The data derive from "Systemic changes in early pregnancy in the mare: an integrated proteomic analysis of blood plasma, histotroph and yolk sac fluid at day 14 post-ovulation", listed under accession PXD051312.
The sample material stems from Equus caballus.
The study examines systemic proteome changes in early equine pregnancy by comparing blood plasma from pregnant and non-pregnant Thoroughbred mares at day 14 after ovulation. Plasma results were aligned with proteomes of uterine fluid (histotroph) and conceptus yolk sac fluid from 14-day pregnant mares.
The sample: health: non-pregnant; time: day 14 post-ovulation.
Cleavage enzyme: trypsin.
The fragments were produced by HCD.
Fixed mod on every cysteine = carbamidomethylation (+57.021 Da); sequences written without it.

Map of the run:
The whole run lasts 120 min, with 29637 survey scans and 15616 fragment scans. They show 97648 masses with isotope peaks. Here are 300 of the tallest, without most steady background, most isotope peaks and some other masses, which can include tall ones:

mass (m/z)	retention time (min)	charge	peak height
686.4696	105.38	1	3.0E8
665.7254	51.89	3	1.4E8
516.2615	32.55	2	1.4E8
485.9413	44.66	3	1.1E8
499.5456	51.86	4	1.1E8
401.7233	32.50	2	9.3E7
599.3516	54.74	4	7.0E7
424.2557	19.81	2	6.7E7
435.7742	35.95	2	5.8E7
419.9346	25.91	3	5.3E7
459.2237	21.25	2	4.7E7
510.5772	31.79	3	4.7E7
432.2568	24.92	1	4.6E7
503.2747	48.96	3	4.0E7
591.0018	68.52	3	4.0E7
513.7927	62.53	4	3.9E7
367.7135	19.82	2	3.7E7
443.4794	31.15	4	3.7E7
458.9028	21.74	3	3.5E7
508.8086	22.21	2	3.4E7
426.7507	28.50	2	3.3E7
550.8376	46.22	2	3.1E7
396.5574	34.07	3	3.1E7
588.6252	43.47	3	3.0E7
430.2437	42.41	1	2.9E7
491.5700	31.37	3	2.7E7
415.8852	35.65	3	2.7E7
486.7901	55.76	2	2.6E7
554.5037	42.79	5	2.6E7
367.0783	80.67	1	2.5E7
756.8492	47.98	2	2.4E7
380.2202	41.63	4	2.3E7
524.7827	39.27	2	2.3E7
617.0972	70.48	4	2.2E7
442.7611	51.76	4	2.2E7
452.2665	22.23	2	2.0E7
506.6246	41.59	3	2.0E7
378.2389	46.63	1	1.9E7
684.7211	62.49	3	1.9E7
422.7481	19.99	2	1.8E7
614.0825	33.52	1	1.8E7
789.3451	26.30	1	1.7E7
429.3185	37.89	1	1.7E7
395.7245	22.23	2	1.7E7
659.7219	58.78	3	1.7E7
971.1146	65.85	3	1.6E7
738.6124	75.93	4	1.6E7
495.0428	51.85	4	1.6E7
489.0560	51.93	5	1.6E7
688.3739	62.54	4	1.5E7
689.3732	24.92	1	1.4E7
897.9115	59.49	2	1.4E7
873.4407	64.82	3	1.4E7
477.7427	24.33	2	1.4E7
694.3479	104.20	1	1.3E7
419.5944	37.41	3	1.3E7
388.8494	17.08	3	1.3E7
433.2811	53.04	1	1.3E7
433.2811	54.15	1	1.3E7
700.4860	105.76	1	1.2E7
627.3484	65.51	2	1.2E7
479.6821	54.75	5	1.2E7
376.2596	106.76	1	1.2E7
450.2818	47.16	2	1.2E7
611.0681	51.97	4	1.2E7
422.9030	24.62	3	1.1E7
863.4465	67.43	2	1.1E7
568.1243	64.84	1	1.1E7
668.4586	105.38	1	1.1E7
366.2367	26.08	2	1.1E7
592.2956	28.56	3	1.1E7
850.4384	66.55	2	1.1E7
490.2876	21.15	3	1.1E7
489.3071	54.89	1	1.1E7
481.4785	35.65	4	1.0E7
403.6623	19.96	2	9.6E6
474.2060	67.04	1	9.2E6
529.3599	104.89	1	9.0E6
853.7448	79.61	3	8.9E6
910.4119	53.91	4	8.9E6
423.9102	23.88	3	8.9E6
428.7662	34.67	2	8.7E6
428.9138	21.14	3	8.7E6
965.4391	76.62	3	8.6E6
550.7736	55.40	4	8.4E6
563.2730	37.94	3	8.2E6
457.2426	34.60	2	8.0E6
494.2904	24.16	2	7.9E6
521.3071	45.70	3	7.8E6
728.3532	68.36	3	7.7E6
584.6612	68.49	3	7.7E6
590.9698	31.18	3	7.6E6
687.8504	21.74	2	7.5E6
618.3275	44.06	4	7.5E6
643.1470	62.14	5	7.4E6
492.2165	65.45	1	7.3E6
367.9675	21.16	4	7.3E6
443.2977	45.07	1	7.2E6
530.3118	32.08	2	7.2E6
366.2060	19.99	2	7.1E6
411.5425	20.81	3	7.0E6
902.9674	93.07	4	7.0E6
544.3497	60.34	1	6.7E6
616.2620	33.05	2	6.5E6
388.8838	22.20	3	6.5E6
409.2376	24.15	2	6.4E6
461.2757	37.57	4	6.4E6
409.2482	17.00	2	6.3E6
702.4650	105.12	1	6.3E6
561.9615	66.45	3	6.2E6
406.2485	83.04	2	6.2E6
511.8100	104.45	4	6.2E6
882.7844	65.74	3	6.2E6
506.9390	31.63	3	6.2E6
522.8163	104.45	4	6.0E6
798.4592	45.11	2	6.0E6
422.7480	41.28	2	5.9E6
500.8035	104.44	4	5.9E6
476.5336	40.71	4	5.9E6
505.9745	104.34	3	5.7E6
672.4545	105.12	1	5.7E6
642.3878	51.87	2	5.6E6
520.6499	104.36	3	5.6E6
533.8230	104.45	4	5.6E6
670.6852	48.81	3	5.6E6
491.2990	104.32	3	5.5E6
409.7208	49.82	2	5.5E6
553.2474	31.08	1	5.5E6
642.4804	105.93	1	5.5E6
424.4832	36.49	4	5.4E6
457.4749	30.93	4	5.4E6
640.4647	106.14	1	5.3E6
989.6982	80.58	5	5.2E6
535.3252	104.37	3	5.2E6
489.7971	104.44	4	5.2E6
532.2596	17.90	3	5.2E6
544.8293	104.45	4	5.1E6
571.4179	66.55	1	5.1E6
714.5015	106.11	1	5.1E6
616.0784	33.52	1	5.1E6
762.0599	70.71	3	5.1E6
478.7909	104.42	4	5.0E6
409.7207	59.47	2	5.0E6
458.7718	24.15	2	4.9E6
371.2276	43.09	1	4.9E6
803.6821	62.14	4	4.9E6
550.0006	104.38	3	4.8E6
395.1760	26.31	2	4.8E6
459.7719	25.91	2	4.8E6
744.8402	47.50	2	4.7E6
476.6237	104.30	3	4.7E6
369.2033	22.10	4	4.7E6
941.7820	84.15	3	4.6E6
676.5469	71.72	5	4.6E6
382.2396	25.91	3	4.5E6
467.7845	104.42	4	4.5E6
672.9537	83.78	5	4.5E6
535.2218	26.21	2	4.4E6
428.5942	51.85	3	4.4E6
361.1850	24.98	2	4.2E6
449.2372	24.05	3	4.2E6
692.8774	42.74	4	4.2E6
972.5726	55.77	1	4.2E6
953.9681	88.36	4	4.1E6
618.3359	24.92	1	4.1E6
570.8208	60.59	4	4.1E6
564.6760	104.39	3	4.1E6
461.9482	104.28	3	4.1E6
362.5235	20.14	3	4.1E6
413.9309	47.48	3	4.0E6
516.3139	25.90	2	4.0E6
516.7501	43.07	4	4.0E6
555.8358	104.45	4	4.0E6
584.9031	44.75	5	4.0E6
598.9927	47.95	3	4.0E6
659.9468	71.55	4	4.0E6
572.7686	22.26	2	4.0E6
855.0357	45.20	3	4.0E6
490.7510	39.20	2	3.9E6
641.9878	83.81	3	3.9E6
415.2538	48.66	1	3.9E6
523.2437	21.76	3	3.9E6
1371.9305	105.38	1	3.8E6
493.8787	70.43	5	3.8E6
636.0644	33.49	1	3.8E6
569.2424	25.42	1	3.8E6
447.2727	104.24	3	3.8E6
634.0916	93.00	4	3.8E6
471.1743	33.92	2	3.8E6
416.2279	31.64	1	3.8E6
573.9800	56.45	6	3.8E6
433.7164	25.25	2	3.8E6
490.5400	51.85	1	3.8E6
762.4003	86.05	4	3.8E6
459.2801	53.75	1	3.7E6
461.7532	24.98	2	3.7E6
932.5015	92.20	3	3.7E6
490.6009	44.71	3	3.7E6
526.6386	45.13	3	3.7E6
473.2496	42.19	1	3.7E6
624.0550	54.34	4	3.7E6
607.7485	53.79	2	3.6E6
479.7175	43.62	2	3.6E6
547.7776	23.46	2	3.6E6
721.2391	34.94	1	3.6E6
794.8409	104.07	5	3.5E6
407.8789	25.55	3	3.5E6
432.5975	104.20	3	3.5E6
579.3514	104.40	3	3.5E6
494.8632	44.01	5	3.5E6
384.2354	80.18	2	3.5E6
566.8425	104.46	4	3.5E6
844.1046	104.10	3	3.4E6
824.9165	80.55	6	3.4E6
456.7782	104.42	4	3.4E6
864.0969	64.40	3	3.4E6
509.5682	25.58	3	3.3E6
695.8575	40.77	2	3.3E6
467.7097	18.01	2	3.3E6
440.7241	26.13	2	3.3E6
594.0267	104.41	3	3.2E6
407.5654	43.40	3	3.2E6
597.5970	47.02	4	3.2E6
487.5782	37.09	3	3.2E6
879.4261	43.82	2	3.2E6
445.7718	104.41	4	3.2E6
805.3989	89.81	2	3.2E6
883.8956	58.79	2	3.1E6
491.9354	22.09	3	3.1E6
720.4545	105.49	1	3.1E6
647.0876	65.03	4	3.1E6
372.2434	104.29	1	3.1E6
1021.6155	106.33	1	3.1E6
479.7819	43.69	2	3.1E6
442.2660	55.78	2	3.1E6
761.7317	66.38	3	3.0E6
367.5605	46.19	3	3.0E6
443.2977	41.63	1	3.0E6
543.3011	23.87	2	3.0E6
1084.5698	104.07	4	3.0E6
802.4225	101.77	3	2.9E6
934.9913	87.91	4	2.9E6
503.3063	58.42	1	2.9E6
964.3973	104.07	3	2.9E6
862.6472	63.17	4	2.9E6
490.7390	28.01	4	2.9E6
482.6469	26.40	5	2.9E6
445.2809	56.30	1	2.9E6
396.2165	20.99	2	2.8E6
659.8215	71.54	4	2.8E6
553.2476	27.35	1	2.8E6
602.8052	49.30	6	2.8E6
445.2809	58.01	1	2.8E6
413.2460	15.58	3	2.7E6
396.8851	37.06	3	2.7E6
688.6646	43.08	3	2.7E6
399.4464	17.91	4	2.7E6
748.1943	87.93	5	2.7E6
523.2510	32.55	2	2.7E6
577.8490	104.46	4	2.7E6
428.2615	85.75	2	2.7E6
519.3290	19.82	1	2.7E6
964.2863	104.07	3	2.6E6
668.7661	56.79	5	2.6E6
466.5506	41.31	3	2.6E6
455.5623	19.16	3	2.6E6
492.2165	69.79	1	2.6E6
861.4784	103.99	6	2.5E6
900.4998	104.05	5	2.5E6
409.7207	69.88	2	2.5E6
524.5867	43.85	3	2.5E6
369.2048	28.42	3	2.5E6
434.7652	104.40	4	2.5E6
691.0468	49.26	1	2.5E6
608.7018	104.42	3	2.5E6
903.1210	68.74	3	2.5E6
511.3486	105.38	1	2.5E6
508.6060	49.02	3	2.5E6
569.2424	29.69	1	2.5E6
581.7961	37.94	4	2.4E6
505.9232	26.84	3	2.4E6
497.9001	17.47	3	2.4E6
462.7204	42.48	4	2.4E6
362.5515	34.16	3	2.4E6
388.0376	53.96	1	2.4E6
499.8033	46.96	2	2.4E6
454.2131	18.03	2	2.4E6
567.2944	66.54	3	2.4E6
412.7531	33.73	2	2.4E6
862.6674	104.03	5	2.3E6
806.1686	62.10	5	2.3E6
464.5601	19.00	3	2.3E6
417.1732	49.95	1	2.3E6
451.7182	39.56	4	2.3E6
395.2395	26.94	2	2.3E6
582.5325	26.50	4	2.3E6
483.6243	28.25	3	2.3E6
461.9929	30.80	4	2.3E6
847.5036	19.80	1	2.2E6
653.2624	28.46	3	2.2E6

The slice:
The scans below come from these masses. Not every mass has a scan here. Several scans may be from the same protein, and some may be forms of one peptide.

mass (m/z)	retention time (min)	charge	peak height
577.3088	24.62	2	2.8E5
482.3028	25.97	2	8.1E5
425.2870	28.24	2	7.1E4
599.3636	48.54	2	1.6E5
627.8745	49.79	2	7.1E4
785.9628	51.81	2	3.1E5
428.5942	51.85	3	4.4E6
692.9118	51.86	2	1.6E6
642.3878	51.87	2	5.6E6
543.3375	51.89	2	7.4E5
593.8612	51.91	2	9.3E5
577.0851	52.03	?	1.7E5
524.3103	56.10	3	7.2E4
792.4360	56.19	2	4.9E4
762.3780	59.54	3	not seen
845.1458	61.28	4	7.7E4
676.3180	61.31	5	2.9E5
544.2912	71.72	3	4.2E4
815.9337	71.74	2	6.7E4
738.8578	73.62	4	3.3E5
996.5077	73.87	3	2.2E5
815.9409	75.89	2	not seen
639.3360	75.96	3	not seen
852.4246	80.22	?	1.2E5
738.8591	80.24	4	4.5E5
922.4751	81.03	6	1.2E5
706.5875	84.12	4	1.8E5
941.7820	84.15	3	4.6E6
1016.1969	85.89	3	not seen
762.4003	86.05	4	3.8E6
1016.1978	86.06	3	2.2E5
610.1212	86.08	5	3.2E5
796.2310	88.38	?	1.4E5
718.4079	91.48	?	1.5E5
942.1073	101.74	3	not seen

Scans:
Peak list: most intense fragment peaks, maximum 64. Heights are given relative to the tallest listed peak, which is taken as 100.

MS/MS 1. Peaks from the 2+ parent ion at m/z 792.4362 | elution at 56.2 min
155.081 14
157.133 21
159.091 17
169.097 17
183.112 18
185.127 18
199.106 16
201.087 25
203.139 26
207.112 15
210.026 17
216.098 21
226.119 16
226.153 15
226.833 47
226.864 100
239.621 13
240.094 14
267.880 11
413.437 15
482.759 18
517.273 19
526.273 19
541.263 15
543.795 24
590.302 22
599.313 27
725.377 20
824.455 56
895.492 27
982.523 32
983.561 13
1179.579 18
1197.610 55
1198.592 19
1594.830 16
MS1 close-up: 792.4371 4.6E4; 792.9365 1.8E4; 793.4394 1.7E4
Peak assignments:
- 824.455: b8
- 1197.610: b12
- 982.523: b10
- 895.492: b9
- 599.313: b12++
- 203.139: y2
- 201.087: b2
- 590.302: b12-H2O++
- 216.098: internal SQ
- 725.377: b7
- 526.273: b11-H2O++
- 185.127: y2-H2O
- 482.759: b10-H2O++
- 226.153: internal PK
- 155.081: internal GP
Candidate peptides:
- AEEGPKLVASSQLALA | 0.90
From: Albumin (ALB, P35747)

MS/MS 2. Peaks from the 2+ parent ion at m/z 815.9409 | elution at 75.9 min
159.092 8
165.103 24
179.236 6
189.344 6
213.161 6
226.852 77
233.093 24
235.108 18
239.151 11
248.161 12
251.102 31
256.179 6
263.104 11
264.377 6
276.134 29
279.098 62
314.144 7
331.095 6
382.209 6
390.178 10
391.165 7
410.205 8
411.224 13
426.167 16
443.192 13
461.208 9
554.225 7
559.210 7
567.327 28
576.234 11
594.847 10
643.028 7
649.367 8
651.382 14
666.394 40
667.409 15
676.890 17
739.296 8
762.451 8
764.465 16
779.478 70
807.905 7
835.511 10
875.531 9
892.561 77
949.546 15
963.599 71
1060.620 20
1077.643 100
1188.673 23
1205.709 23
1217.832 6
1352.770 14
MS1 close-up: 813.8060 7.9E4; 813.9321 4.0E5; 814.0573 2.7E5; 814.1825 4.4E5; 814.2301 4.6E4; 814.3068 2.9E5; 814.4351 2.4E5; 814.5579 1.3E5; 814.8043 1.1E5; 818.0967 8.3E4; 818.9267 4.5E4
Peak assignments:
- 1077.643: y9
- 892.561: y7
- 963.599: y8
- 779.478: y6
- 279.098: b2
- 666.394: y5
- 251.102: a2
- 276.134: internal FQ
- 567.327: y4
- 1205.709: y10
- 1188.673: y10-NH3
- 1060.620: y9-NH3
- 235.108: internal DF-CO
- 676.890: y11++
- 426.167: b3
- 1352.770: y11
- 411.224: y3
- 248.161: y2
- 263.104: internal DF
- 594.847: y10-NH3++
- 390.178: internal FQN
- 875.531: y7-NH3
- 649.367: y5-NH3
- 762.451: y6-NH3
- 314.144: internal QNA
- 554.225: b4
- 256.179: internal VR
- 213.161: internal IV
Candidate peptides:
- YDFQNALIVRYTK | 0.90
From: Albumin (ALB, P35747)

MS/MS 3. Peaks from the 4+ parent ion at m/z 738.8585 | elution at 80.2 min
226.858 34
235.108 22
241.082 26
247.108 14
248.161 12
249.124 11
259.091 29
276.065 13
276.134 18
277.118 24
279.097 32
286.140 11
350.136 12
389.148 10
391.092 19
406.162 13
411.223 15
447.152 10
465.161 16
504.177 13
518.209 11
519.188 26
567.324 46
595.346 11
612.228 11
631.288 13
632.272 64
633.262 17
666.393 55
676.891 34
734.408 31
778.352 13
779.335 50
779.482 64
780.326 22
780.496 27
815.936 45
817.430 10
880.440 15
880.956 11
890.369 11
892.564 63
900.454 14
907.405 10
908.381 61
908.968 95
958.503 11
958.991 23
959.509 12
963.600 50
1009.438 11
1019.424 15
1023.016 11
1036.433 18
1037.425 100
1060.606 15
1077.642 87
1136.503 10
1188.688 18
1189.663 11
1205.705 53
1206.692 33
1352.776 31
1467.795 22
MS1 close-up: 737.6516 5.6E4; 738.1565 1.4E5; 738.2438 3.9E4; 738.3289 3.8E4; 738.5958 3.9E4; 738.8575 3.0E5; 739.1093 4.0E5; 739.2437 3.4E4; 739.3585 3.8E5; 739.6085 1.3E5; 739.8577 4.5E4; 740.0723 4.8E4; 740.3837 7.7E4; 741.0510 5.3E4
Compared with scan 2, this peptide measures about 1321.54 Da heavier. The peaks in common include that scan's y5, y6, y7, y8, y9, y10, y11 and y11++.
Peak assignments:
- 1037.425: b8
- 908.968: y15++
- 1077.642: y9
- 632.272: b5
- 779.482: y6
- 892.564: y7
- 908.381: b7
- 666.393: y5
- 1205.705: y10
- 779.335: b6
- 963.600: y8
- 567.324: y4
- 815.936: y13++
- 676.891: y11++
- 279.097: internal YD
- 734.408: y12++
- 1352.776: y11
- 259.091: internal EE
- 241.082: internal EE-H2O
- 519.188: b4
- 277.118: internal FE
- 1467.795: y12
- 391.092: internal N(deam)CD
- 1188.688: y10-NH3
- 276.134: internal FQ
- 465.161: internal GEYD
- 1060.606: y9-NH3
- 1019.424: b8-H2O
- 411.223: y3
- 880.440: y14++
- 900.454: y15-NH3++
- 276.065: internal N(deam)C
- 406.162: internal FEE
- 504.177: internal N(deam)CDL
- 248.161: y2
- 350.136: internal GEY
- 890.369: b7-H2O
- 286.140: internal EVG
- 958.503: y16++
- 1009.438: a8
- 1023.016: y17++
- 249.124: internal FE-CO
- 1136.503: b9
- 389.148: internal CDL
Candidate peptides:
- KN(deam)CDLFEEVGEYDFQNALIVRYTK | 0.95
From: Albumin (ALB, P35747)

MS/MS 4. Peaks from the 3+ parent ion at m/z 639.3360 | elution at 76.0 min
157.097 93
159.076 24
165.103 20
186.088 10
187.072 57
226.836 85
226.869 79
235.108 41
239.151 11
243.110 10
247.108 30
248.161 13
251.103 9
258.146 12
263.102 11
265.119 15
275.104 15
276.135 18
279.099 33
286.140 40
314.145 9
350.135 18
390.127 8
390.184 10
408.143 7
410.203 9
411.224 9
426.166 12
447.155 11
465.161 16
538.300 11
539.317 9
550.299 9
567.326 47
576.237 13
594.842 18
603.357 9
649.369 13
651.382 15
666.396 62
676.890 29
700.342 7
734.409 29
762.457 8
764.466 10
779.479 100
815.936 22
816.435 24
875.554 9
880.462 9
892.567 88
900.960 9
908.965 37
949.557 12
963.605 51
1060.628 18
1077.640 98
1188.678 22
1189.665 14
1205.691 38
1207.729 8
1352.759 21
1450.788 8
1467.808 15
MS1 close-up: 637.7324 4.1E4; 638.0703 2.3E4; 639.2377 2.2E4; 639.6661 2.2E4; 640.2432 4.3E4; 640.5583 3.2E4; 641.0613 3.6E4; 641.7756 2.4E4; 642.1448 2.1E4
Compared with scan 2, the neutral mass is about 285.12 Da heavier. Shared peaks include that scan's y5, y6, y7, y8, y9, y10, y11 and y11++.
Peak assignments:
- 779.479: y6
- 1077.640: y9
- 157.097: b2
- 892.567: y7
- 666.396: y5
- 187.072: internal GE
- 963.605: y8
- 567.326: y4
- 235.108: internal DF-CO
- 286.140: b3
- 1205.691: y10
- 908.965: y15++
- 279.099: internal YD
- 247.108: internal YT-H2O
- 734.409: y12++
- 676.890: y11++
- 816.435: y13++ M+1
- 159.076: internal GE-CO
- 815.936: y13++
- 1188.678: y10-NH3
- 1352.759: y11
- 276.135: internal FQ
- 1060.628: y9-NH3
- 350.135: internal GEY
- 594.842: y10-NH3++
- 465.161: internal GEYD
- 265.119: internal YT
- 1467.808: y12
- 248.161: y2
- 649.369: y5-NH3
- 258.146: a3
- 426.166: internal YDF
- 263.102: internal DF
- 186.088: internal NA
- 243.110: internal QN
- 603.357: y10++
- 539.317: y9++
- 550.299: y4-NH3
- 880.462: y14++
- 314.145: internal QNA
- 411.224: y3
- 251.103: internal YD-CO
- 1450.788: y12-NH3
- 762.457: y6-NH3
- 408.143: internal EYD
Candidate peptides:
- VGEYDFQNALIVRYTK | 0.99
From: Albumin (ALB, P35747)

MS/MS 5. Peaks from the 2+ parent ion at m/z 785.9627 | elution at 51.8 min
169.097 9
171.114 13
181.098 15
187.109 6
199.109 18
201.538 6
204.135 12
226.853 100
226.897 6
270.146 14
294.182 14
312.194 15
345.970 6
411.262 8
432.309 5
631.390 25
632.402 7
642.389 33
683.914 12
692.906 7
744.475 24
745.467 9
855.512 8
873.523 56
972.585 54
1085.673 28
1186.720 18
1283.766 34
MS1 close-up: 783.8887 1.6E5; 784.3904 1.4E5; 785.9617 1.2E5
Peak assignments:
- 873.523: y8
- 972.585: y9
- 1283.766: y12
- 642.389: y12++
- 1085.673: y10
- 631.390: y6
- 744.475: y7
- 199.109: internal TP
- 1186.720: y11
- 312.194: internal PTL
- 181.098: internal TP-H2O
- 270.146: b3-H2O
- 294.182: internal PTL-H2O
- 171.114: internal IG
- 204.135: y2
- 683.914: y13-H2O++
- 169.097: b2-H2O
- 411.262: internal PTLV
- 855.512: y8-H2O
- 692.906: y13++
- 187.109: b2
Candidate peptides:
- VSTPTLVEIGRTLGK | 0.99
From: Albumin (ALB, P35747)

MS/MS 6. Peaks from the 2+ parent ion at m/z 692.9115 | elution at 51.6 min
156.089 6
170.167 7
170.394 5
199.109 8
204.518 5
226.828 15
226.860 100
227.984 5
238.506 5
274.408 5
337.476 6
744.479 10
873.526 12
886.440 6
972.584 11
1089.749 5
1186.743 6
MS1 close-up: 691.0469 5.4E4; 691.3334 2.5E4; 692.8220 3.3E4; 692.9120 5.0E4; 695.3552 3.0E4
Against scan 5, this peptide measures about 186.10 Da lighter. The peaks in common include scan 5's y7, y8 and y9.
Peak assignments:
- 873.526: y8
- 972.584: y9
- 744.479: y7
- 199.109: b2
Candidate peptides:
- TPTLVEIGRTLGK | 0.90
From: Albumin (ALB, P35747)

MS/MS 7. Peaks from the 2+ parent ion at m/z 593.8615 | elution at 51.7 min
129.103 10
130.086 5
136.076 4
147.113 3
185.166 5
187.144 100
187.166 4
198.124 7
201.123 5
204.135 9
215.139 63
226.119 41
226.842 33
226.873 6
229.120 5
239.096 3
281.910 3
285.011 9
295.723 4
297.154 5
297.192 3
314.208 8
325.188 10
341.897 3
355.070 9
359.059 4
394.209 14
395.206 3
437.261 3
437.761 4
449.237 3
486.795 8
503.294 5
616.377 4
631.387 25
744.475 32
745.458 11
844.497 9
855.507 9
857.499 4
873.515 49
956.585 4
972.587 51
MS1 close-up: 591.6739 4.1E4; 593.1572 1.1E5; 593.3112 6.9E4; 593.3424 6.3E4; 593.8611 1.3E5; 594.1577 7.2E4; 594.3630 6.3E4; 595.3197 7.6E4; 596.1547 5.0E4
Compared with scan 6, this peptide measures about 198.10 Da lighter. The peaks in common include that scan's y7, y8 and y9.
Peak assignments:
- 187.144: a2
- 215.139: b2
- 972.587: y9
- 873.515: y8
- 744.475: y7
- 631.387: y6
- 129.103: y1-H2O
- 204.135: y2
- 855.507: y8-H2O
- 486.795: y9++
- 314.208: b3
- 201.123: internal VE-CO
- 130.086: y1-NH3
- 229.120: internal VE
- 437.761: y8++ M+1
- 147.113: y1
- 437.261: y8++
Candidate peptides:
- TLVEIGRTLGK | 0.99
From: Albumin (ALB, P35747)

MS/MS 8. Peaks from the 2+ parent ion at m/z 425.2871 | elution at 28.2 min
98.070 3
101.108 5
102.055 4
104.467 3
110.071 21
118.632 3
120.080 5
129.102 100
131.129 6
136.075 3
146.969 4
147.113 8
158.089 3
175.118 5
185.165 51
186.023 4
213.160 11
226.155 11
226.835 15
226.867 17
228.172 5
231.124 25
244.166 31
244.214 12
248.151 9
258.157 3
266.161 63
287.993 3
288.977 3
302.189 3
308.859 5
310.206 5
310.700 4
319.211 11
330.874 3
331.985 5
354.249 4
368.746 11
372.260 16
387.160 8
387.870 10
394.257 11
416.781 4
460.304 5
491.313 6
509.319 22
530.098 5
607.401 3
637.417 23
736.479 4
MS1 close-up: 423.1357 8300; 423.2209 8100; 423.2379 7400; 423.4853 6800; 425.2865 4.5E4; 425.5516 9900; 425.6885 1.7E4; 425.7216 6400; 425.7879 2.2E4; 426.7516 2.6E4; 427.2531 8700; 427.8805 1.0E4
Peak assignments:
- 129.102: y1-H2O
- 185.165: a2
- 244.166: y2
- 637.417: y5
- 509.319: y4
- 110.071: imm(H)
- 372.260: y3
- 213.160: b2
- 226.155: y2-H2O
- 368.746: y6++
- 394.257: internal KHK
- 319.211: y5++
- 147.113: y1
- 460.304: b4-H2O
- 101.108: imm(K)
- 310.700: y5-NH3++
- 736.479: y6
- 354.249: y3-H2O
Candidate peptides:
- LVKHKPK | 0.99
From: Albumin (ALB, P35747)

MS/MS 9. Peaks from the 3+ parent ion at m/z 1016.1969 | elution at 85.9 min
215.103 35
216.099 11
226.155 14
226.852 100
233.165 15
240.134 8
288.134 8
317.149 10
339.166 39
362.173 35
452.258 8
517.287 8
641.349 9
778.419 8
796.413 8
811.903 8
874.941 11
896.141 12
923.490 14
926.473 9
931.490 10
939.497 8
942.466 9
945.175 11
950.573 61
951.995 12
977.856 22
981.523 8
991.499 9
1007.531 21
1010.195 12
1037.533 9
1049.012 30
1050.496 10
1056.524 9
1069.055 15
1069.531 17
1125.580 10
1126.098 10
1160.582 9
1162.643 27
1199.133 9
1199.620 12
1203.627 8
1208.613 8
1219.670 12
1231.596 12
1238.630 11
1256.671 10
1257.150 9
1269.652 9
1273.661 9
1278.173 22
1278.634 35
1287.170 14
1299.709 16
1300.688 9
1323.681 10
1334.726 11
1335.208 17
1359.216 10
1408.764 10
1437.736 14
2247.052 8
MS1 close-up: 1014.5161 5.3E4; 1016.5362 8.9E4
Peak assignments:
- 950.573: y8
- 215.103: b2
- 362.173: b3
- 1049.012: b17++
- 1162.643: y10
- 1278.173: y21-NH3++
- 977.856: y24+++
- 1299.709: y11
- 1069.055: y17-NH3++
- 1010.195: parent-H2O+++
- 931.490: y15++
- 1125.580: y18-NH3++
- 1199.133: y19-NH3++
- 641.349: y11-H2O++
- 1056.524: b9
- 991.499: b16++
Candidate peptides:
- DVFLGTFLYEYSRRHPDYSVSLLLR | 0.90
From: Albumin (ALB, P35747)

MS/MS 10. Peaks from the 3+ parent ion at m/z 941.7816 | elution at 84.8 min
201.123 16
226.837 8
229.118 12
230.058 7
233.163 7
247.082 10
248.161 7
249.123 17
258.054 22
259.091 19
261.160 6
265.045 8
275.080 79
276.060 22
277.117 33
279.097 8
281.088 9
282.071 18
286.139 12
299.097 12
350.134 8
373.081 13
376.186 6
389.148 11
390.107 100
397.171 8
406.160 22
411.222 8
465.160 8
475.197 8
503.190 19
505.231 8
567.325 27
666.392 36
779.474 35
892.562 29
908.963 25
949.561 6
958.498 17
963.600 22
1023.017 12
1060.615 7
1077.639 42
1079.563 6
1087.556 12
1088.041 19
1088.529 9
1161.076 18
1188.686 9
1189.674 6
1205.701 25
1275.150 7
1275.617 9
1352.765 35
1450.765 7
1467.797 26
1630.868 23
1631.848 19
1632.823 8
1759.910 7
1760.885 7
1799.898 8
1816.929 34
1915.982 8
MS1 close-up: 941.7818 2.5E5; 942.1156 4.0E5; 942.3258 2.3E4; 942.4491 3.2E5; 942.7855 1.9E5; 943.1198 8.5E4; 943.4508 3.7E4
Relative to scan 4, the neutral mass is about 907.34 Da heavier. Recurring here: scan 4's y6, y7, y8, y9, y10, y11, y12 and y15++.
Peak assignments:
- 390.107: b3
- 275.080: b2
- 1077.639: y9
- 666.392: y5
- 1352.765: y11
- 779.474: y6
- 1816.929: y15
- 277.117: internal FE
- 892.562: y7
- 567.325: y4
- 1467.797: y12
- 908.963: y15++
- 1205.701: y10
- 1630.868: y13
- 406.160: internal FEE
- 258.054: b2-NH3
- 963.600: y8
- 503.190: b4
- 259.091: internal EE
- 1161.076: y19++
- 958.498: y16++
- 249.123: internal FE-CO
- 201.123: internal DL-CO
- 373.081: b3-NH3
- 229.118: internal DL
- 286.139: internal EVG
- 1023.017: y17++
- 389.148: internal CDL
- 247.082: a2
- 1188.686: y10-NH3
- 1799.898: y15-NH3
- 465.160: internal GEYD
- 411.222: y3
- 279.097: internal YD
- 475.197: a4
- 505.231: internal DLFE
- 1915.982: y16
- 350.134: internal GEY
- 248.161: y2
- 1060.615: y9-NH3
- 233.163: internal LF-CO
- 1450.765: y12-NH3
- 1759.910: y14
- 261.160: internal LF
- 376.186: internal DLF
Candidate peptides:
- NCDLFEEVGEYDFQNALIVRYTK | 0.99
From: Albumin (ALB, P35747)

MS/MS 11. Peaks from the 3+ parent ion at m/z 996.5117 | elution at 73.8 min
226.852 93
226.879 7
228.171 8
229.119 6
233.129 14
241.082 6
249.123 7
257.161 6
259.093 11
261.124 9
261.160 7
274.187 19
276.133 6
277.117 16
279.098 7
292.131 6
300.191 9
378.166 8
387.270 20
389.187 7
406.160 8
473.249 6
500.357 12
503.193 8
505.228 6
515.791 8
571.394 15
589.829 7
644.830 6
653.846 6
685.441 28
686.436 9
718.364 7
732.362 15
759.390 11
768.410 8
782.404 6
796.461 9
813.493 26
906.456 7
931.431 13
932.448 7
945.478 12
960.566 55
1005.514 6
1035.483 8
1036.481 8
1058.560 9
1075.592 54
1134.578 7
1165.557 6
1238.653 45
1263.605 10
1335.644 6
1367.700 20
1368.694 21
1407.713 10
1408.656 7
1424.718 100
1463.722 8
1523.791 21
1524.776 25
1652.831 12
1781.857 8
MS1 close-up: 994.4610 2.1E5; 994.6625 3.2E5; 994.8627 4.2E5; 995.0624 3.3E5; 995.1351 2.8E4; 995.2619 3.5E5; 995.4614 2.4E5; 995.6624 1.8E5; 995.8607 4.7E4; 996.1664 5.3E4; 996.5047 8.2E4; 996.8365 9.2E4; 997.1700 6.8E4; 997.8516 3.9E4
Peak assignments:
- 1424.718: y12
- 960.566: y8
- 1075.592: y9
- 1238.653: y10
- 685.441: y6
- 813.493: y7
- 1523.791: y13
- 1368.694: y11 M+1
- 387.270: y3
- 1367.700: y11
- 274.187: y2
- 277.117: internal FE
- 732.362: b12++
- 571.394: y5
- 945.478: b8
- 1652.831: y14
- 500.357: y4
- 259.093: internal EE
- 1407.713: y12-NH3
- 1058.560: b9
- 300.191: b3
- 796.461: y7-NH3
- 406.160: internal FEE
- 1463.722: b12
- 1781.857: y15
- 503.193: internal NCDL
- 228.171: internal VK
- 279.098: internal YD
- 249.123: internal FE-CO
- 261.160: internal LF
- 276.133: internal FQ
- 505.228: internal DLFE
- 229.119: internal DL
- 257.161: y2-NH3
- 473.249: b8++
- 1335.644: y22-NH3++
- 241.082: internal EE-H2O
Candidate peptides:
- SLVKKNCDLFEEVGEYDFQNALIVR as its M+1 isotope | 0.90
From: Albumin (ALB, P35747)

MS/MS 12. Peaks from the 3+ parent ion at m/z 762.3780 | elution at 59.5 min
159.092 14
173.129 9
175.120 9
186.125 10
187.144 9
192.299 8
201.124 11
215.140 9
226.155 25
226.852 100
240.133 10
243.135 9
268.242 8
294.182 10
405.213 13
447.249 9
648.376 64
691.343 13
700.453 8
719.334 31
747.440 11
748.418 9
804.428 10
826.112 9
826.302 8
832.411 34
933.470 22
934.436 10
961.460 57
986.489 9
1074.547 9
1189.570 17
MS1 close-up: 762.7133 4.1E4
Peak assignments:
- 648.376: y5
- 961.460: b8
- 832.411: b7
- 719.334: b6
- 226.155: internal PK
- 933.470: a8
- 1189.570: b10
- 405.213: y3-H2O
- 747.440: y6
- 294.182: y2
- 1074.547: b9
- 447.249: y7-NH3++
- 215.140: internal LE-CO
- 243.135: internal LE
Candidate peptides:
- RPCFSALELDEGYVPKEFK | 0.90
From: Albumin (ALB, P35747)

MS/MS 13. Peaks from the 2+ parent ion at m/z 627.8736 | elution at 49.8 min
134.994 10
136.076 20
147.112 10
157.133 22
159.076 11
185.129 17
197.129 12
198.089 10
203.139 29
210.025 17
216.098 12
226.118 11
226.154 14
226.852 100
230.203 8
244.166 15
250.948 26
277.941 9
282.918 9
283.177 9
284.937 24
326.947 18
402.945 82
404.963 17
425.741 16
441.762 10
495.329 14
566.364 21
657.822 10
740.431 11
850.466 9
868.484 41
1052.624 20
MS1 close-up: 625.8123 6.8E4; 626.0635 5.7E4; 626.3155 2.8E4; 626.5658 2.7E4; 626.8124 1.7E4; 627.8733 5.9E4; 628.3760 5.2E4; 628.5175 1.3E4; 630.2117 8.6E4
Against scan 1, the neutral mass is about 329.13 Da lighter. Recurring here: scan 1's y2. Moved by the same mass: scan 1's b8 to 495.329 (b5 here), b9 to 566.364 (b6 here), b12 to 868.484 (b9 here).
Peak assignments:
- 868.484: b9
- 203.139: y2
- 566.364: b6
- 185.129: y2-H2O
- 425.741: b9-H2O++
- 495.329: b5
- 740.431: b8
- 283.177: b3
Candidate peptides:
- GPKLVASSQLALA | 0.99
From: Albumin (ALB, P35747)

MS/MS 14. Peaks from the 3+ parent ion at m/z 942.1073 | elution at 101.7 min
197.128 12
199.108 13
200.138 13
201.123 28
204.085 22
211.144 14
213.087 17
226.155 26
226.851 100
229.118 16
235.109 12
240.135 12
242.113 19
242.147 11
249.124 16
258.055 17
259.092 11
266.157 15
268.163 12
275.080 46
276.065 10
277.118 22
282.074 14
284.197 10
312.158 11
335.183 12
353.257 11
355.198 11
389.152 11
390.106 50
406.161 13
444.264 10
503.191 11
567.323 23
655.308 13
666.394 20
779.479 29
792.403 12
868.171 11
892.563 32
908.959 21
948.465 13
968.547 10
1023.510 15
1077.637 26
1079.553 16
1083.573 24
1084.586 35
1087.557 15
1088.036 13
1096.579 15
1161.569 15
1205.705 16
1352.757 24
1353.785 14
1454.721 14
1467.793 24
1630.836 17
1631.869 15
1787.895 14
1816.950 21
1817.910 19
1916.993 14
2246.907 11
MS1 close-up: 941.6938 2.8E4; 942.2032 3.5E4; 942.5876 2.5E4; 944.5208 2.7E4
Peak assignments: -
Candidate peptides: not identified

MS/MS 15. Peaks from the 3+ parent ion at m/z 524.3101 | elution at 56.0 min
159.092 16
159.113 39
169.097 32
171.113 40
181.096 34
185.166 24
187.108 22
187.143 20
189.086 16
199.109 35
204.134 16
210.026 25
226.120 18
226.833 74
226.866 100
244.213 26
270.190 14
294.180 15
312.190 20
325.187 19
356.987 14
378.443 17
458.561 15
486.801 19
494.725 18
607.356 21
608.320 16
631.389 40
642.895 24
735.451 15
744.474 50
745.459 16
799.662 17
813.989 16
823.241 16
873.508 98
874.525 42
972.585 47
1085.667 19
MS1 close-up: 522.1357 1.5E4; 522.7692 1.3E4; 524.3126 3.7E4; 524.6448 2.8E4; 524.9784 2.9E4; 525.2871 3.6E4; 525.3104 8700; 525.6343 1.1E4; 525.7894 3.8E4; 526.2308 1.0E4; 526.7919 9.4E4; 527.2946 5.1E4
The same neutral mass as scan 5, in a different charge state, but 4 min later. The peaks in common include that scan's b2, y2, y6, y7, y9 and y10.
Peak assignments:
- 744.474: y7
- 972.585: y9
- 631.389: y6
- 159.113: y3++
- 169.097: b2-H2O
- 187.108: b2
- 312.190: internal PTL
- 1085.667: y10
- 204.134: y2
- 294.180: internal PTL-H2O
Candidate peptides:
- VSTPTLVEIGRTLGK | 0.99
From: Albumin (ALB, P35747)

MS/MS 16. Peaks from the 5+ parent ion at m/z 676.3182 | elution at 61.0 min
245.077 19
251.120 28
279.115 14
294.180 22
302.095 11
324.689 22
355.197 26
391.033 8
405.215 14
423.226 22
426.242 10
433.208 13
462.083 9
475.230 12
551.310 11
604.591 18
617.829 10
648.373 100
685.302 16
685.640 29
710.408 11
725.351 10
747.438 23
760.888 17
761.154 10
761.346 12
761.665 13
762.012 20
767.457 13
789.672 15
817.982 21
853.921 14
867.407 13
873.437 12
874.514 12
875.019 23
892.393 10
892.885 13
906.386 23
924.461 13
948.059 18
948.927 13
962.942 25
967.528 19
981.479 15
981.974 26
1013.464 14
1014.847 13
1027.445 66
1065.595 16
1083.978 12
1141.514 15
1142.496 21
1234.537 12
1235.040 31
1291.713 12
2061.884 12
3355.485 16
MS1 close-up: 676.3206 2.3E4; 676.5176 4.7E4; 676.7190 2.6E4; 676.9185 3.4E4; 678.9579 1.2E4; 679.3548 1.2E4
Compared with scan 12, this peptide measures about 1092.44 Da heavier. The peaks in common include that scan's y2, y5 and y6.
Peak assignments:
- 648.373: y5
- 1027.445: b17++
- 1235.040: b21++ M+1
- 685.640: b17+++ M+1
- 355.197: internal PKE
- 962.942: b16++
- 747.438: y6
- 906.386: b15++
- 294.180: y2
- 324.689: y5++
- 423.226: y3
- 967.528: y8
- 245.077: internal DE
- 604.591: b15+++
- 685.302: b17+++
- 1141.514: b19++
- 853.921: y15-H2O++
- 405.215: y3-H2O
- 1234.537: b21++
- 761.346: b19+++
- 1083.978: b18++
- 551.310: y4
Candidate peptides:
- CCTDSLAERRPCFSALELDEGYVPKEFK | 0.90
From: Albumin (ALB, P35747)

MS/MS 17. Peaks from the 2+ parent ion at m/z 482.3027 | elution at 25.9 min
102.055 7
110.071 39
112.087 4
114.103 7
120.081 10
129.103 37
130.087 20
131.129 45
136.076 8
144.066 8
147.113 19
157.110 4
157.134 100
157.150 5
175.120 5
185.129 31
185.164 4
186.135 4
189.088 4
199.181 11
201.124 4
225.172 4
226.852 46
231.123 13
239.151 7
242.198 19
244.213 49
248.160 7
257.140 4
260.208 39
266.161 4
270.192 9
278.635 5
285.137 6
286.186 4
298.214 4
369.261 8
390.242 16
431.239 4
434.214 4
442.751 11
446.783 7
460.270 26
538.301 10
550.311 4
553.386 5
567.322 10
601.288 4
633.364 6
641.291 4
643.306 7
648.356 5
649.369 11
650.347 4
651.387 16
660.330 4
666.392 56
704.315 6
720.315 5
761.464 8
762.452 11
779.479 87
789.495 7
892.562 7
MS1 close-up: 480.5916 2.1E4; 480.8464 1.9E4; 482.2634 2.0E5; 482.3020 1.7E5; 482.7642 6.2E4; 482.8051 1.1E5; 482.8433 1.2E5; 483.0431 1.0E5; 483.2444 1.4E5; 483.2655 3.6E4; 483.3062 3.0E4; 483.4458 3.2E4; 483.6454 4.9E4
Compared with scan 2, this peptide measures about 667.28 Da lighter. Shared peaks include that scan's y2, y4, y5, y6 and y7.
Peak assignments:
- 157.134: a2
- 779.479: y6
- 666.392: y5
- 129.103: y1-H2O
- 185.129: b2
- 130.087: y1-NH3
- 147.113: y1
- 390.242: y6++
- 649.369: y5-NH3
- 762.452: y6-NH3
- 567.322: y4
- 136.076: imm(Y)
- 761.464: y6-H2O
- 369.261: internal IVR
- 248.160: y2
- 892.562: y7
- 446.783: y7++
- 553.386: b5
- 186.135: b2 M+1
- 112.087: imm(R-NH3)
- 298.214: b3
Candidate peptides:
- ALIVRYTK | 0.75
- ALLVRYTK | 0.20
The sequence fits with Ile and with Leu.
From: Albumin (ALB, P35747)

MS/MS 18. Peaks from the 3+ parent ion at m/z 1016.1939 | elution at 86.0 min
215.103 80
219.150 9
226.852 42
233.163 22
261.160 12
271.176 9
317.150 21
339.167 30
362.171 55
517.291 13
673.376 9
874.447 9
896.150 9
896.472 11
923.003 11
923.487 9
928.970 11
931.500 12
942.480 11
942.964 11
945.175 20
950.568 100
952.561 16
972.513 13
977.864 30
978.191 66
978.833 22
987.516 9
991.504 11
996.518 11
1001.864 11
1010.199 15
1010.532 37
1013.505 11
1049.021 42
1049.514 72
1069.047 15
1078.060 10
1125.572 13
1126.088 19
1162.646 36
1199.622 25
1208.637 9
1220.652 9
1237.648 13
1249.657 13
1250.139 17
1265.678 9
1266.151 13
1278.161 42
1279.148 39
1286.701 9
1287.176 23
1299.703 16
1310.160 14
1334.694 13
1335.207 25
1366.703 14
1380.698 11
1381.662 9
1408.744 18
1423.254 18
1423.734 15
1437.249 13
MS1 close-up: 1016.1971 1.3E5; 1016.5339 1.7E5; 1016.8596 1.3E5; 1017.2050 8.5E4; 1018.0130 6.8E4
Same precursor as scan 9 and at about the same time. Shared peaks include that scan's b2, b3, b16++, b17++, y8, y10, y11 and y15++.
Peak assignments:
- 950.568: y8
- 215.103: b2
- 1049.514: b17++ M+1
- 362.171: b3
- 1049.021: b17++
- 1278.161: y21-NH3++
- 1010.532: parent-NH3+++
- 1162.646: y10
- 1335.207: y22-NH3++ M+1
- 233.163: internal FL-CO
- 1299.703: y11
- 1010.199: parent-H2O+++
- 1069.047: y17-NH3++
- 1249.657: y20-NH3++
- 1334.694: y22-NH3++
- 1125.572: y18-NH3++
- 931.500: y15++
- 261.160: internal FL
- 991.504: b16++
- 942.964: b15++
- 923.003: y15-NH3++
- 987.516: y16-NH3++
- 874.447: b14++
- 271.176: y2-NH3
Candidate peptides:
- DVFLGTFLYEYSRRHPDYSVSLLLR | 0.90
From: Albumin (ALB, P35747)

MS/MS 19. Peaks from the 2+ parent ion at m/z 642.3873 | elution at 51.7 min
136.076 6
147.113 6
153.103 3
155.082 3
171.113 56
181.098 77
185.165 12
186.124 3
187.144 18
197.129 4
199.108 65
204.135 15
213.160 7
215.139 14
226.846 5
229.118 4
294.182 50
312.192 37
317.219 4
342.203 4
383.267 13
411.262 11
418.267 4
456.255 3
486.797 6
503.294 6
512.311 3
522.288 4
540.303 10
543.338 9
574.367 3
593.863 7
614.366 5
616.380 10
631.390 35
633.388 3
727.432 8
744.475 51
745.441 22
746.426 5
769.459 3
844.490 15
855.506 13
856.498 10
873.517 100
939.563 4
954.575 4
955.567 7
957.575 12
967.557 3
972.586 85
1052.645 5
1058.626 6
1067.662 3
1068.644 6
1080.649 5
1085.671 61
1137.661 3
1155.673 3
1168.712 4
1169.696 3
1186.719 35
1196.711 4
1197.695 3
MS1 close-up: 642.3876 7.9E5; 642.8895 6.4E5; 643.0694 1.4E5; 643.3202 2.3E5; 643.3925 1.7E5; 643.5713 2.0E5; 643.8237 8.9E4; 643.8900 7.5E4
Relative to scan 7, this peptide measures about 97.05 Da heavier. The peaks in common include scan 7's y1, y2, y6, y7, y8, y9 and y9++. Moved by the same mass: scan 7's b2 to 312.192 (b3 here), b3 to 411.262 (b4 here).
Peak assignments:
- 873.517: y8
- 972.586: y9
- 181.098: b2-H2O
- 199.108: b2
- 1085.671: y10
- 171.113: a2
- 744.475: y7
- 294.182: b3-H2O
- 312.192: b3
- 1186.719: y11
- 631.390: y6
- 187.144: internal TL-CO
- 204.135: y2
- 215.139: internal TL
- 855.506: y8-H2O
- 383.267: a4
- 185.165: internal LV-CO
- 411.262: b4
- 856.498: y8-NH3
- 540.303: b5
- 543.338: y10++
- 593.863: y11++
- 955.567: y9-NH3
- 213.160: internal LV
- 147.113: y1
- 486.797: y9++
- 1068.644: y10-NH3
- 614.366: y6-NH3
- 1080.649: b10
- 1052.645: a10
- 342.203: internal LVE
- 229.118: internal VE
- 418.267: y4
- 954.575: y9-H2O
- 939.563: a9
- 317.219: y3
- 1168.712: y11-H2O
- 197.129: internal TL-H2O
- 522.288: b5-H2O
- 574.367: y5
- 1137.661: b11
- 512.311: a5
- 1169.696: y11-NH3
- 186.124: y2-H2O
- 633.388: parent-H2O++
- 1067.662: y10-H2O
- 967.557: b9
- 456.255: internal EIGR
Candidate peptides:
- PTLVEIGRTLGK | 0.99
From: Albumin (ALB, P35747)

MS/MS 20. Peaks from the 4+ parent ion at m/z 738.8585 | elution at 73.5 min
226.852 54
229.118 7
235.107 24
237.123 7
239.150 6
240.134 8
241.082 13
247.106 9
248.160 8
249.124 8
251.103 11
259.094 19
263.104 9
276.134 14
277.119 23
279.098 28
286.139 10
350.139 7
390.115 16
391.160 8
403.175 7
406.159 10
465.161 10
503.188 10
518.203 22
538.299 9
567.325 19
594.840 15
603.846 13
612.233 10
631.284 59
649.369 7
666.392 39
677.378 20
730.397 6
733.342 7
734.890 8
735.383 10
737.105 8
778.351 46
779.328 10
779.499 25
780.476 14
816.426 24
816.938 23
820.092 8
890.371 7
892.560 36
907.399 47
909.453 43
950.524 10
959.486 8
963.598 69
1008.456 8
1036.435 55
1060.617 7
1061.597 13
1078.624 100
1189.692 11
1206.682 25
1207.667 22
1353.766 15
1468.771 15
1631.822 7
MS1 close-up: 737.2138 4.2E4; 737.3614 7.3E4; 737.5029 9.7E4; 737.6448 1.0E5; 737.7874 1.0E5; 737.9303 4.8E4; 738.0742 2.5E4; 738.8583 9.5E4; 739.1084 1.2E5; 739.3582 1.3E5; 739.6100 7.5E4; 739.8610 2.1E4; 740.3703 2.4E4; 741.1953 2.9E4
The same precursor as scan 3, but 7 min earlier. A modification may sit on another residue here, which would move the fragments between the two sites. Recurring here: that scan's y2, y4, y5, y7 and y8.
Peak assignments:
- 1078.624: y9
- 963.598: y8
- 631.284: b5
- 1036.435: b8
- 907.399: b7
- 778.351: b6
- 909.453: y15++
- 666.392: y5
- 892.560: y7
- 279.098: internal YD
- 1206.682: y10
- 816.426: y13++
- 235.107: internal DF-CO
- 277.119: internal FE
- 518.203: b4
- 677.378: y11++
- 259.094: internal EE
- 567.325: y4
- 594.840: y10-H2O++
- 1353.766: y11
- 1468.771: y12
- 276.134: internal FQ
- 1061.597: y9-NH3
- 241.082: internal EE-H2O
- 603.846: y10++
- 251.103: internal YD-CO
- 406.159: internal FEE
- 503.188: internal NCDL
- 286.139: internal EVG
- 465.161: internal GEYD
- 263.104: internal DF
- 249.124: internal FE-CO
- 391.160: internal DFQ
- 248.160: y2
- 734.890: y12++
- 890.371: b7-NH3
- 403.175: b3
- 649.369: y5-NH3
- 1060.617: y9-H2O
- 1631.822: y13
- 229.118: internal DL
Candidate peptides:
- KNCDLFEEVGEYDFQN(deam)ALIVRYTK | 0.99
From: Albumin (ALB, P35747)

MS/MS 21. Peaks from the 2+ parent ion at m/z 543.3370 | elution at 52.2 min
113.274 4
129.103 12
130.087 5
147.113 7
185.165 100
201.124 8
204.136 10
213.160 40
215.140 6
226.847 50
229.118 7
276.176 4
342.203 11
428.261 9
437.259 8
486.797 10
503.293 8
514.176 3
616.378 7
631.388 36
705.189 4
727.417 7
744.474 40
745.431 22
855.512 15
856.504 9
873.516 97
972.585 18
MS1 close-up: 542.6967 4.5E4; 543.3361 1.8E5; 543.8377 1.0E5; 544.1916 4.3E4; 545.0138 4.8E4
Against scan 7, this peptide measures about 101.05 Da lighter. The two peak together, so the shorter may have broken off the longer in the ion source. The peaks in common include that scan's y1, y2, y6, y7, y8, y8++, y9 and y9++. Shifted by that mass: that scan's b3 to 213.160 (b2 here).
Peak assignments:
- 185.165: a2
- 873.516: y8
- 213.160: b2
- 744.474: y7
- 631.388: y6
- 972.585: y9
- 855.512: y8-H2O
- 129.103: y1-H2O
- 342.203: b3
- 486.797: y9++
- 204.136: y2
- 428.261: y8-H2O++
- 437.259: y8++
- 201.124: internal VE-CO
- 229.118: internal VE
- 147.113: y1
- 215.140: internal TL
- 130.087: y1-NH3
Candidate peptides:
- LVEIGRTLGK | 0.99
From: Albumin (ALB, P35747)

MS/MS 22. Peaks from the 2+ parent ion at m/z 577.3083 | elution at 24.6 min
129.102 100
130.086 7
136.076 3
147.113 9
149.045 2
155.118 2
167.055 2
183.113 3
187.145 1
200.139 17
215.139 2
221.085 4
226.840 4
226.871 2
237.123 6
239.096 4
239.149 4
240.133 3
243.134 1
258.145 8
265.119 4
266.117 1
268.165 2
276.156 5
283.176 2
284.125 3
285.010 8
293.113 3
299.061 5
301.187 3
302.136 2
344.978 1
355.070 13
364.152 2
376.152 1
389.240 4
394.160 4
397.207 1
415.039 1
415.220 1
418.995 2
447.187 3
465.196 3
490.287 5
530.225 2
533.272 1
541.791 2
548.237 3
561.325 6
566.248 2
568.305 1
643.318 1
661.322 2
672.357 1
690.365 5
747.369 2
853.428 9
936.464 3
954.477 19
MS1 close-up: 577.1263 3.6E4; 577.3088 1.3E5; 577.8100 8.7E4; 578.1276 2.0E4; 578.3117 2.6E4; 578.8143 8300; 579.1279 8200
Peak assignments:
- 129.102: y1-H2O
- 954.477: y8
- 200.139: b2
- 147.113: y1
- 853.428: y7
- 258.145: y2-H2O
- 130.086: y1-NH3
- 561.325: y5
- 690.365: y6
- 276.156: y2
- 490.287: y4
- 389.240: y3
- 394.160: internal TYE
- 936.464: y8-H2O
- 301.187: b3
- 183.113: b2-NH3
- 465.196: internal TYEA
- 284.125: internal EAT-H2O
- 136.076: imm(Y)
- 541.791: y9++
- 302.136: internal EAT
- 283.176: b3-H2O
- 364.152: internal YEA
- 747.369: b7-H2O
- 568.305: parent-H2O++
- 672.357: y6-H2O
- 415.220: internal EATL
- 376.152: internal TYE-H2O
- 533.272: y9-NH3++
Candidate peptides:
- AKTYEATLEK | 0.99
From: Albumin (ALB, P35747)

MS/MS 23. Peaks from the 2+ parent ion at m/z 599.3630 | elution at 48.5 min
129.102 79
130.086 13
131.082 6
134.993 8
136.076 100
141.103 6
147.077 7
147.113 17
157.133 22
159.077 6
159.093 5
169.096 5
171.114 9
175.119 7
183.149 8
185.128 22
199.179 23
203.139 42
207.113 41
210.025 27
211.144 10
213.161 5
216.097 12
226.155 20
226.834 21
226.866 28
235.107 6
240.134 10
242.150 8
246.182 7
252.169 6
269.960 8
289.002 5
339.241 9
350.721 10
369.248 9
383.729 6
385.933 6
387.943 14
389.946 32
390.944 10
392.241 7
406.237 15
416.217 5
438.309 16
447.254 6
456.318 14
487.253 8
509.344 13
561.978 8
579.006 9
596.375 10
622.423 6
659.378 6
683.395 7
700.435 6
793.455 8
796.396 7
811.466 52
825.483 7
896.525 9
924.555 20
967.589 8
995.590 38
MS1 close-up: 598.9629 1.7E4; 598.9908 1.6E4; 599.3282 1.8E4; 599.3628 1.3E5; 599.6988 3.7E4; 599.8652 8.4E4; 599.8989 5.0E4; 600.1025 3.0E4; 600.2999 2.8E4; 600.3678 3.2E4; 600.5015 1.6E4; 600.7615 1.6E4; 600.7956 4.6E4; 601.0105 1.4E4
Relative to scan 13, this peptide measures about 57.02 Da lighter. Recurring here: scan 13's y2. Moved by the same mass: that scan's b3 to 226.155 (b2 here), b5 to 438.309 (b4 here), b6 to 509.344 (b5 here), b9 to 811.466 (b8 here).
Peak assignments:
- 811.466: b8
- 203.139: y2
- 995.590: b10
- 185.128: y2-H2O
- 924.555: b9
- 226.155: b2
- 438.309: b4
- 406.237: b8++
- 509.344: b5
- 596.375: b6
- 339.241: b3
- 369.248: y4-H2O
- 793.455: b8-H2O
- 967.589: a10
- 416.217: internal SSQL
Candidate peptides:
- PKLVASSQLALA | 0.99
From: Albumin (ALB, P35747)

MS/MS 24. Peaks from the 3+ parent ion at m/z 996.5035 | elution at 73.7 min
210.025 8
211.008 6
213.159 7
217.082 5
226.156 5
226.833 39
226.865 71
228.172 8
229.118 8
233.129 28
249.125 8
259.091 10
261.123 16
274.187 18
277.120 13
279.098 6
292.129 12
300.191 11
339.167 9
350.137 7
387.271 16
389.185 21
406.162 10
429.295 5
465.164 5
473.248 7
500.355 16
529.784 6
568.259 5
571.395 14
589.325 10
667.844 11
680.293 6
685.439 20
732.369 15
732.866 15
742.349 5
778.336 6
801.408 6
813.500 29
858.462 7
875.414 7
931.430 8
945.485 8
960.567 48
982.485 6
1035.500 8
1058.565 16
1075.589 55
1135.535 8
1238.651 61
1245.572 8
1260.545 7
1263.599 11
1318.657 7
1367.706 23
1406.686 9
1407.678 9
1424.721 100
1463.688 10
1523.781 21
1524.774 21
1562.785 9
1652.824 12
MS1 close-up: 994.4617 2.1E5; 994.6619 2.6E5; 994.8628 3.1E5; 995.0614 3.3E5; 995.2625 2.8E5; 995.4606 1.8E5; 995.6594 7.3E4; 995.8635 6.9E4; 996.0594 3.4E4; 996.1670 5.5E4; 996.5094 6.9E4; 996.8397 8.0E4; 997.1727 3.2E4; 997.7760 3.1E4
Peak assignments:
- 1424.721: y12
- 1238.651: y10
- 1075.589: y9
- 960.567: y8
- 813.500: y7
- 1367.706: y11
- 1524.774: y13 M+1
- 1523.781: y13
- 685.439: y6
- 274.187: y2
- 1058.565: b9
- 387.271: y3
- 500.355: y4
- 732.866: b12++ M+1
- 732.369: b12++
- 571.395: y5
- 277.120: internal FE
- 1652.824: y14
- 300.191: b3
- 667.844: b11++
- 406.162: internal FEE
- 259.091: internal EE
- 1562.785: b13
- 1407.678: y12-NH3
- 1406.686: b24++
- 945.485: b8
- 249.125: internal FE-CO
- 228.172: internal VK
- 229.118: internal DL
- 473.248: b8++
- 213.159: internal LV
- 350.137: internal GEY
- 529.784: b9++
- 279.098: internal YD
- 801.408: b14-H2O++
- 465.164: internal GEYD
Candidate peptides:
- SLVKKNCDLFEEVGEYDFQNALIVR as its M+1 isotope | 0.99
From: Albumin (ALB, P35747)

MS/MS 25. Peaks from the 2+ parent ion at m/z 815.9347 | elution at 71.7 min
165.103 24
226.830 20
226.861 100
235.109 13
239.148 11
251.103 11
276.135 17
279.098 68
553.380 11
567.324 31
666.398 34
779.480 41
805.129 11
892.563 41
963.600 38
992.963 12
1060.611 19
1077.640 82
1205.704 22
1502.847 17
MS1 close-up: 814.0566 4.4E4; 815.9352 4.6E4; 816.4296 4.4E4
The same precursor as scan 2, but 4 min earlier. The peaks in common include scan 2's b2, y4, y5, y6, y7, y8, y9 and y10.
Peak assignments:
- 1077.640: y9
- 279.098: b2
- 779.480: y6
- 892.563: y7
- 963.600: y8
- 666.398: y5
- 567.324: y4
- 1205.704: y10
- 1060.611: y9-NH3
- 276.135: internal FQ
- 251.103: a2
Candidate peptides:
- YDFQNALIVRYTK | 0.99
From: Albumin (ALB, P35747)

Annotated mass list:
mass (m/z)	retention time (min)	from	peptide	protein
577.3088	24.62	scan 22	AKTYEATLEK	ALB
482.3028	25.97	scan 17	ALIVRYTK (I or L uncertain)	ALB
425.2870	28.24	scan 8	LVKHKPK	ALB
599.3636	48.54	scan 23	PKLVASSQLALA	ALB
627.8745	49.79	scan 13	GPKLVASSQLALA	ALB
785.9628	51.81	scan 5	VSTPTLVEIGRTLGK	ALB
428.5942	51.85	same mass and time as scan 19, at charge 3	PTLVEIGRTLGK	ALB
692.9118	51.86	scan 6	TPTLVEIGRTLGK	ALB
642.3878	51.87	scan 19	PTLVEIGRTLGK	ALB
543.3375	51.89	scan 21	LVEIGRTLGK	ALB
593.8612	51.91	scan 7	TLVEIGRTLGK	ALB
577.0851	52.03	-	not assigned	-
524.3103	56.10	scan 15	VSTPTLVEIGRTLGK	ALB
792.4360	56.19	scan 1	AEEGPKLVASSQLALA	ALB
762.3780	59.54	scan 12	RPCFSALELDEGYVPKEFK	ALB
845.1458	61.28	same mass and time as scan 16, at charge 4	CCTDSLAERRPCFSALELDEGYVPKEFK	ALB
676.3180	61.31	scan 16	CCTDSLAERRPCFSALELDEGYVPKEFK	ALB
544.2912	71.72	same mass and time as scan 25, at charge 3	YDFQNALIVRYTK	ALB
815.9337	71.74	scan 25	YDFQNALIVRYTK	ALB
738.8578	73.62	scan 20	KNCDLFEEVGEYDFQN(deam)ALIVRYTK	ALB
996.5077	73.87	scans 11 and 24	SLVKKNCDLFEEVGEYDFQNALIVR as its M+1 isotope	ALB
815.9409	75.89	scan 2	YDFQNALIVRYTK	ALB
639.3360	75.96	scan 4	VGEYDFQNALIVRYTK	ALB
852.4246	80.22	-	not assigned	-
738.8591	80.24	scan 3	KN(deam)CDLFEEVGEYDFQNALIVRYTK	ALB
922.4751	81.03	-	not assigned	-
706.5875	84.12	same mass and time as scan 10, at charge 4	NCDLFEEVGEYDFQNALIVRYTK	ALB
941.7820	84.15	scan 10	NCDLFEEVGEYDFQNALIVRYTK	ALB
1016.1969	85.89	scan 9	DVFLGTFLYEYSRRHPDYSVSLLLR	ALB
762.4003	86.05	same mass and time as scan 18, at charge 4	DVFLGTFLYEYSRRHPDYSVSLLLR	ALB
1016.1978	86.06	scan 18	DVFLGTFLYEYSRRHPDYSVSLLLR	ALB
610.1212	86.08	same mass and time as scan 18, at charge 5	DVFLGTFLYEYSRRHPDYSVSLLLR	ALB
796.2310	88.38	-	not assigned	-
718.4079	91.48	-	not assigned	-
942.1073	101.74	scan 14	not assigned	-

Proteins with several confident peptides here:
- Scans 1, 2, 3, 4, 5, 6, 7, 8, 9, 10, 11, 12, 13, 15, 16, 17, 18, 19, 20, 21, 22, 23, 24 and 25: 19 peptides of Albumin (ALB, P35747). These scans cover residues 347-371, 373-382, 409-436, 441-455, 499-526, 555-561 and 592-607 of its 607 residues.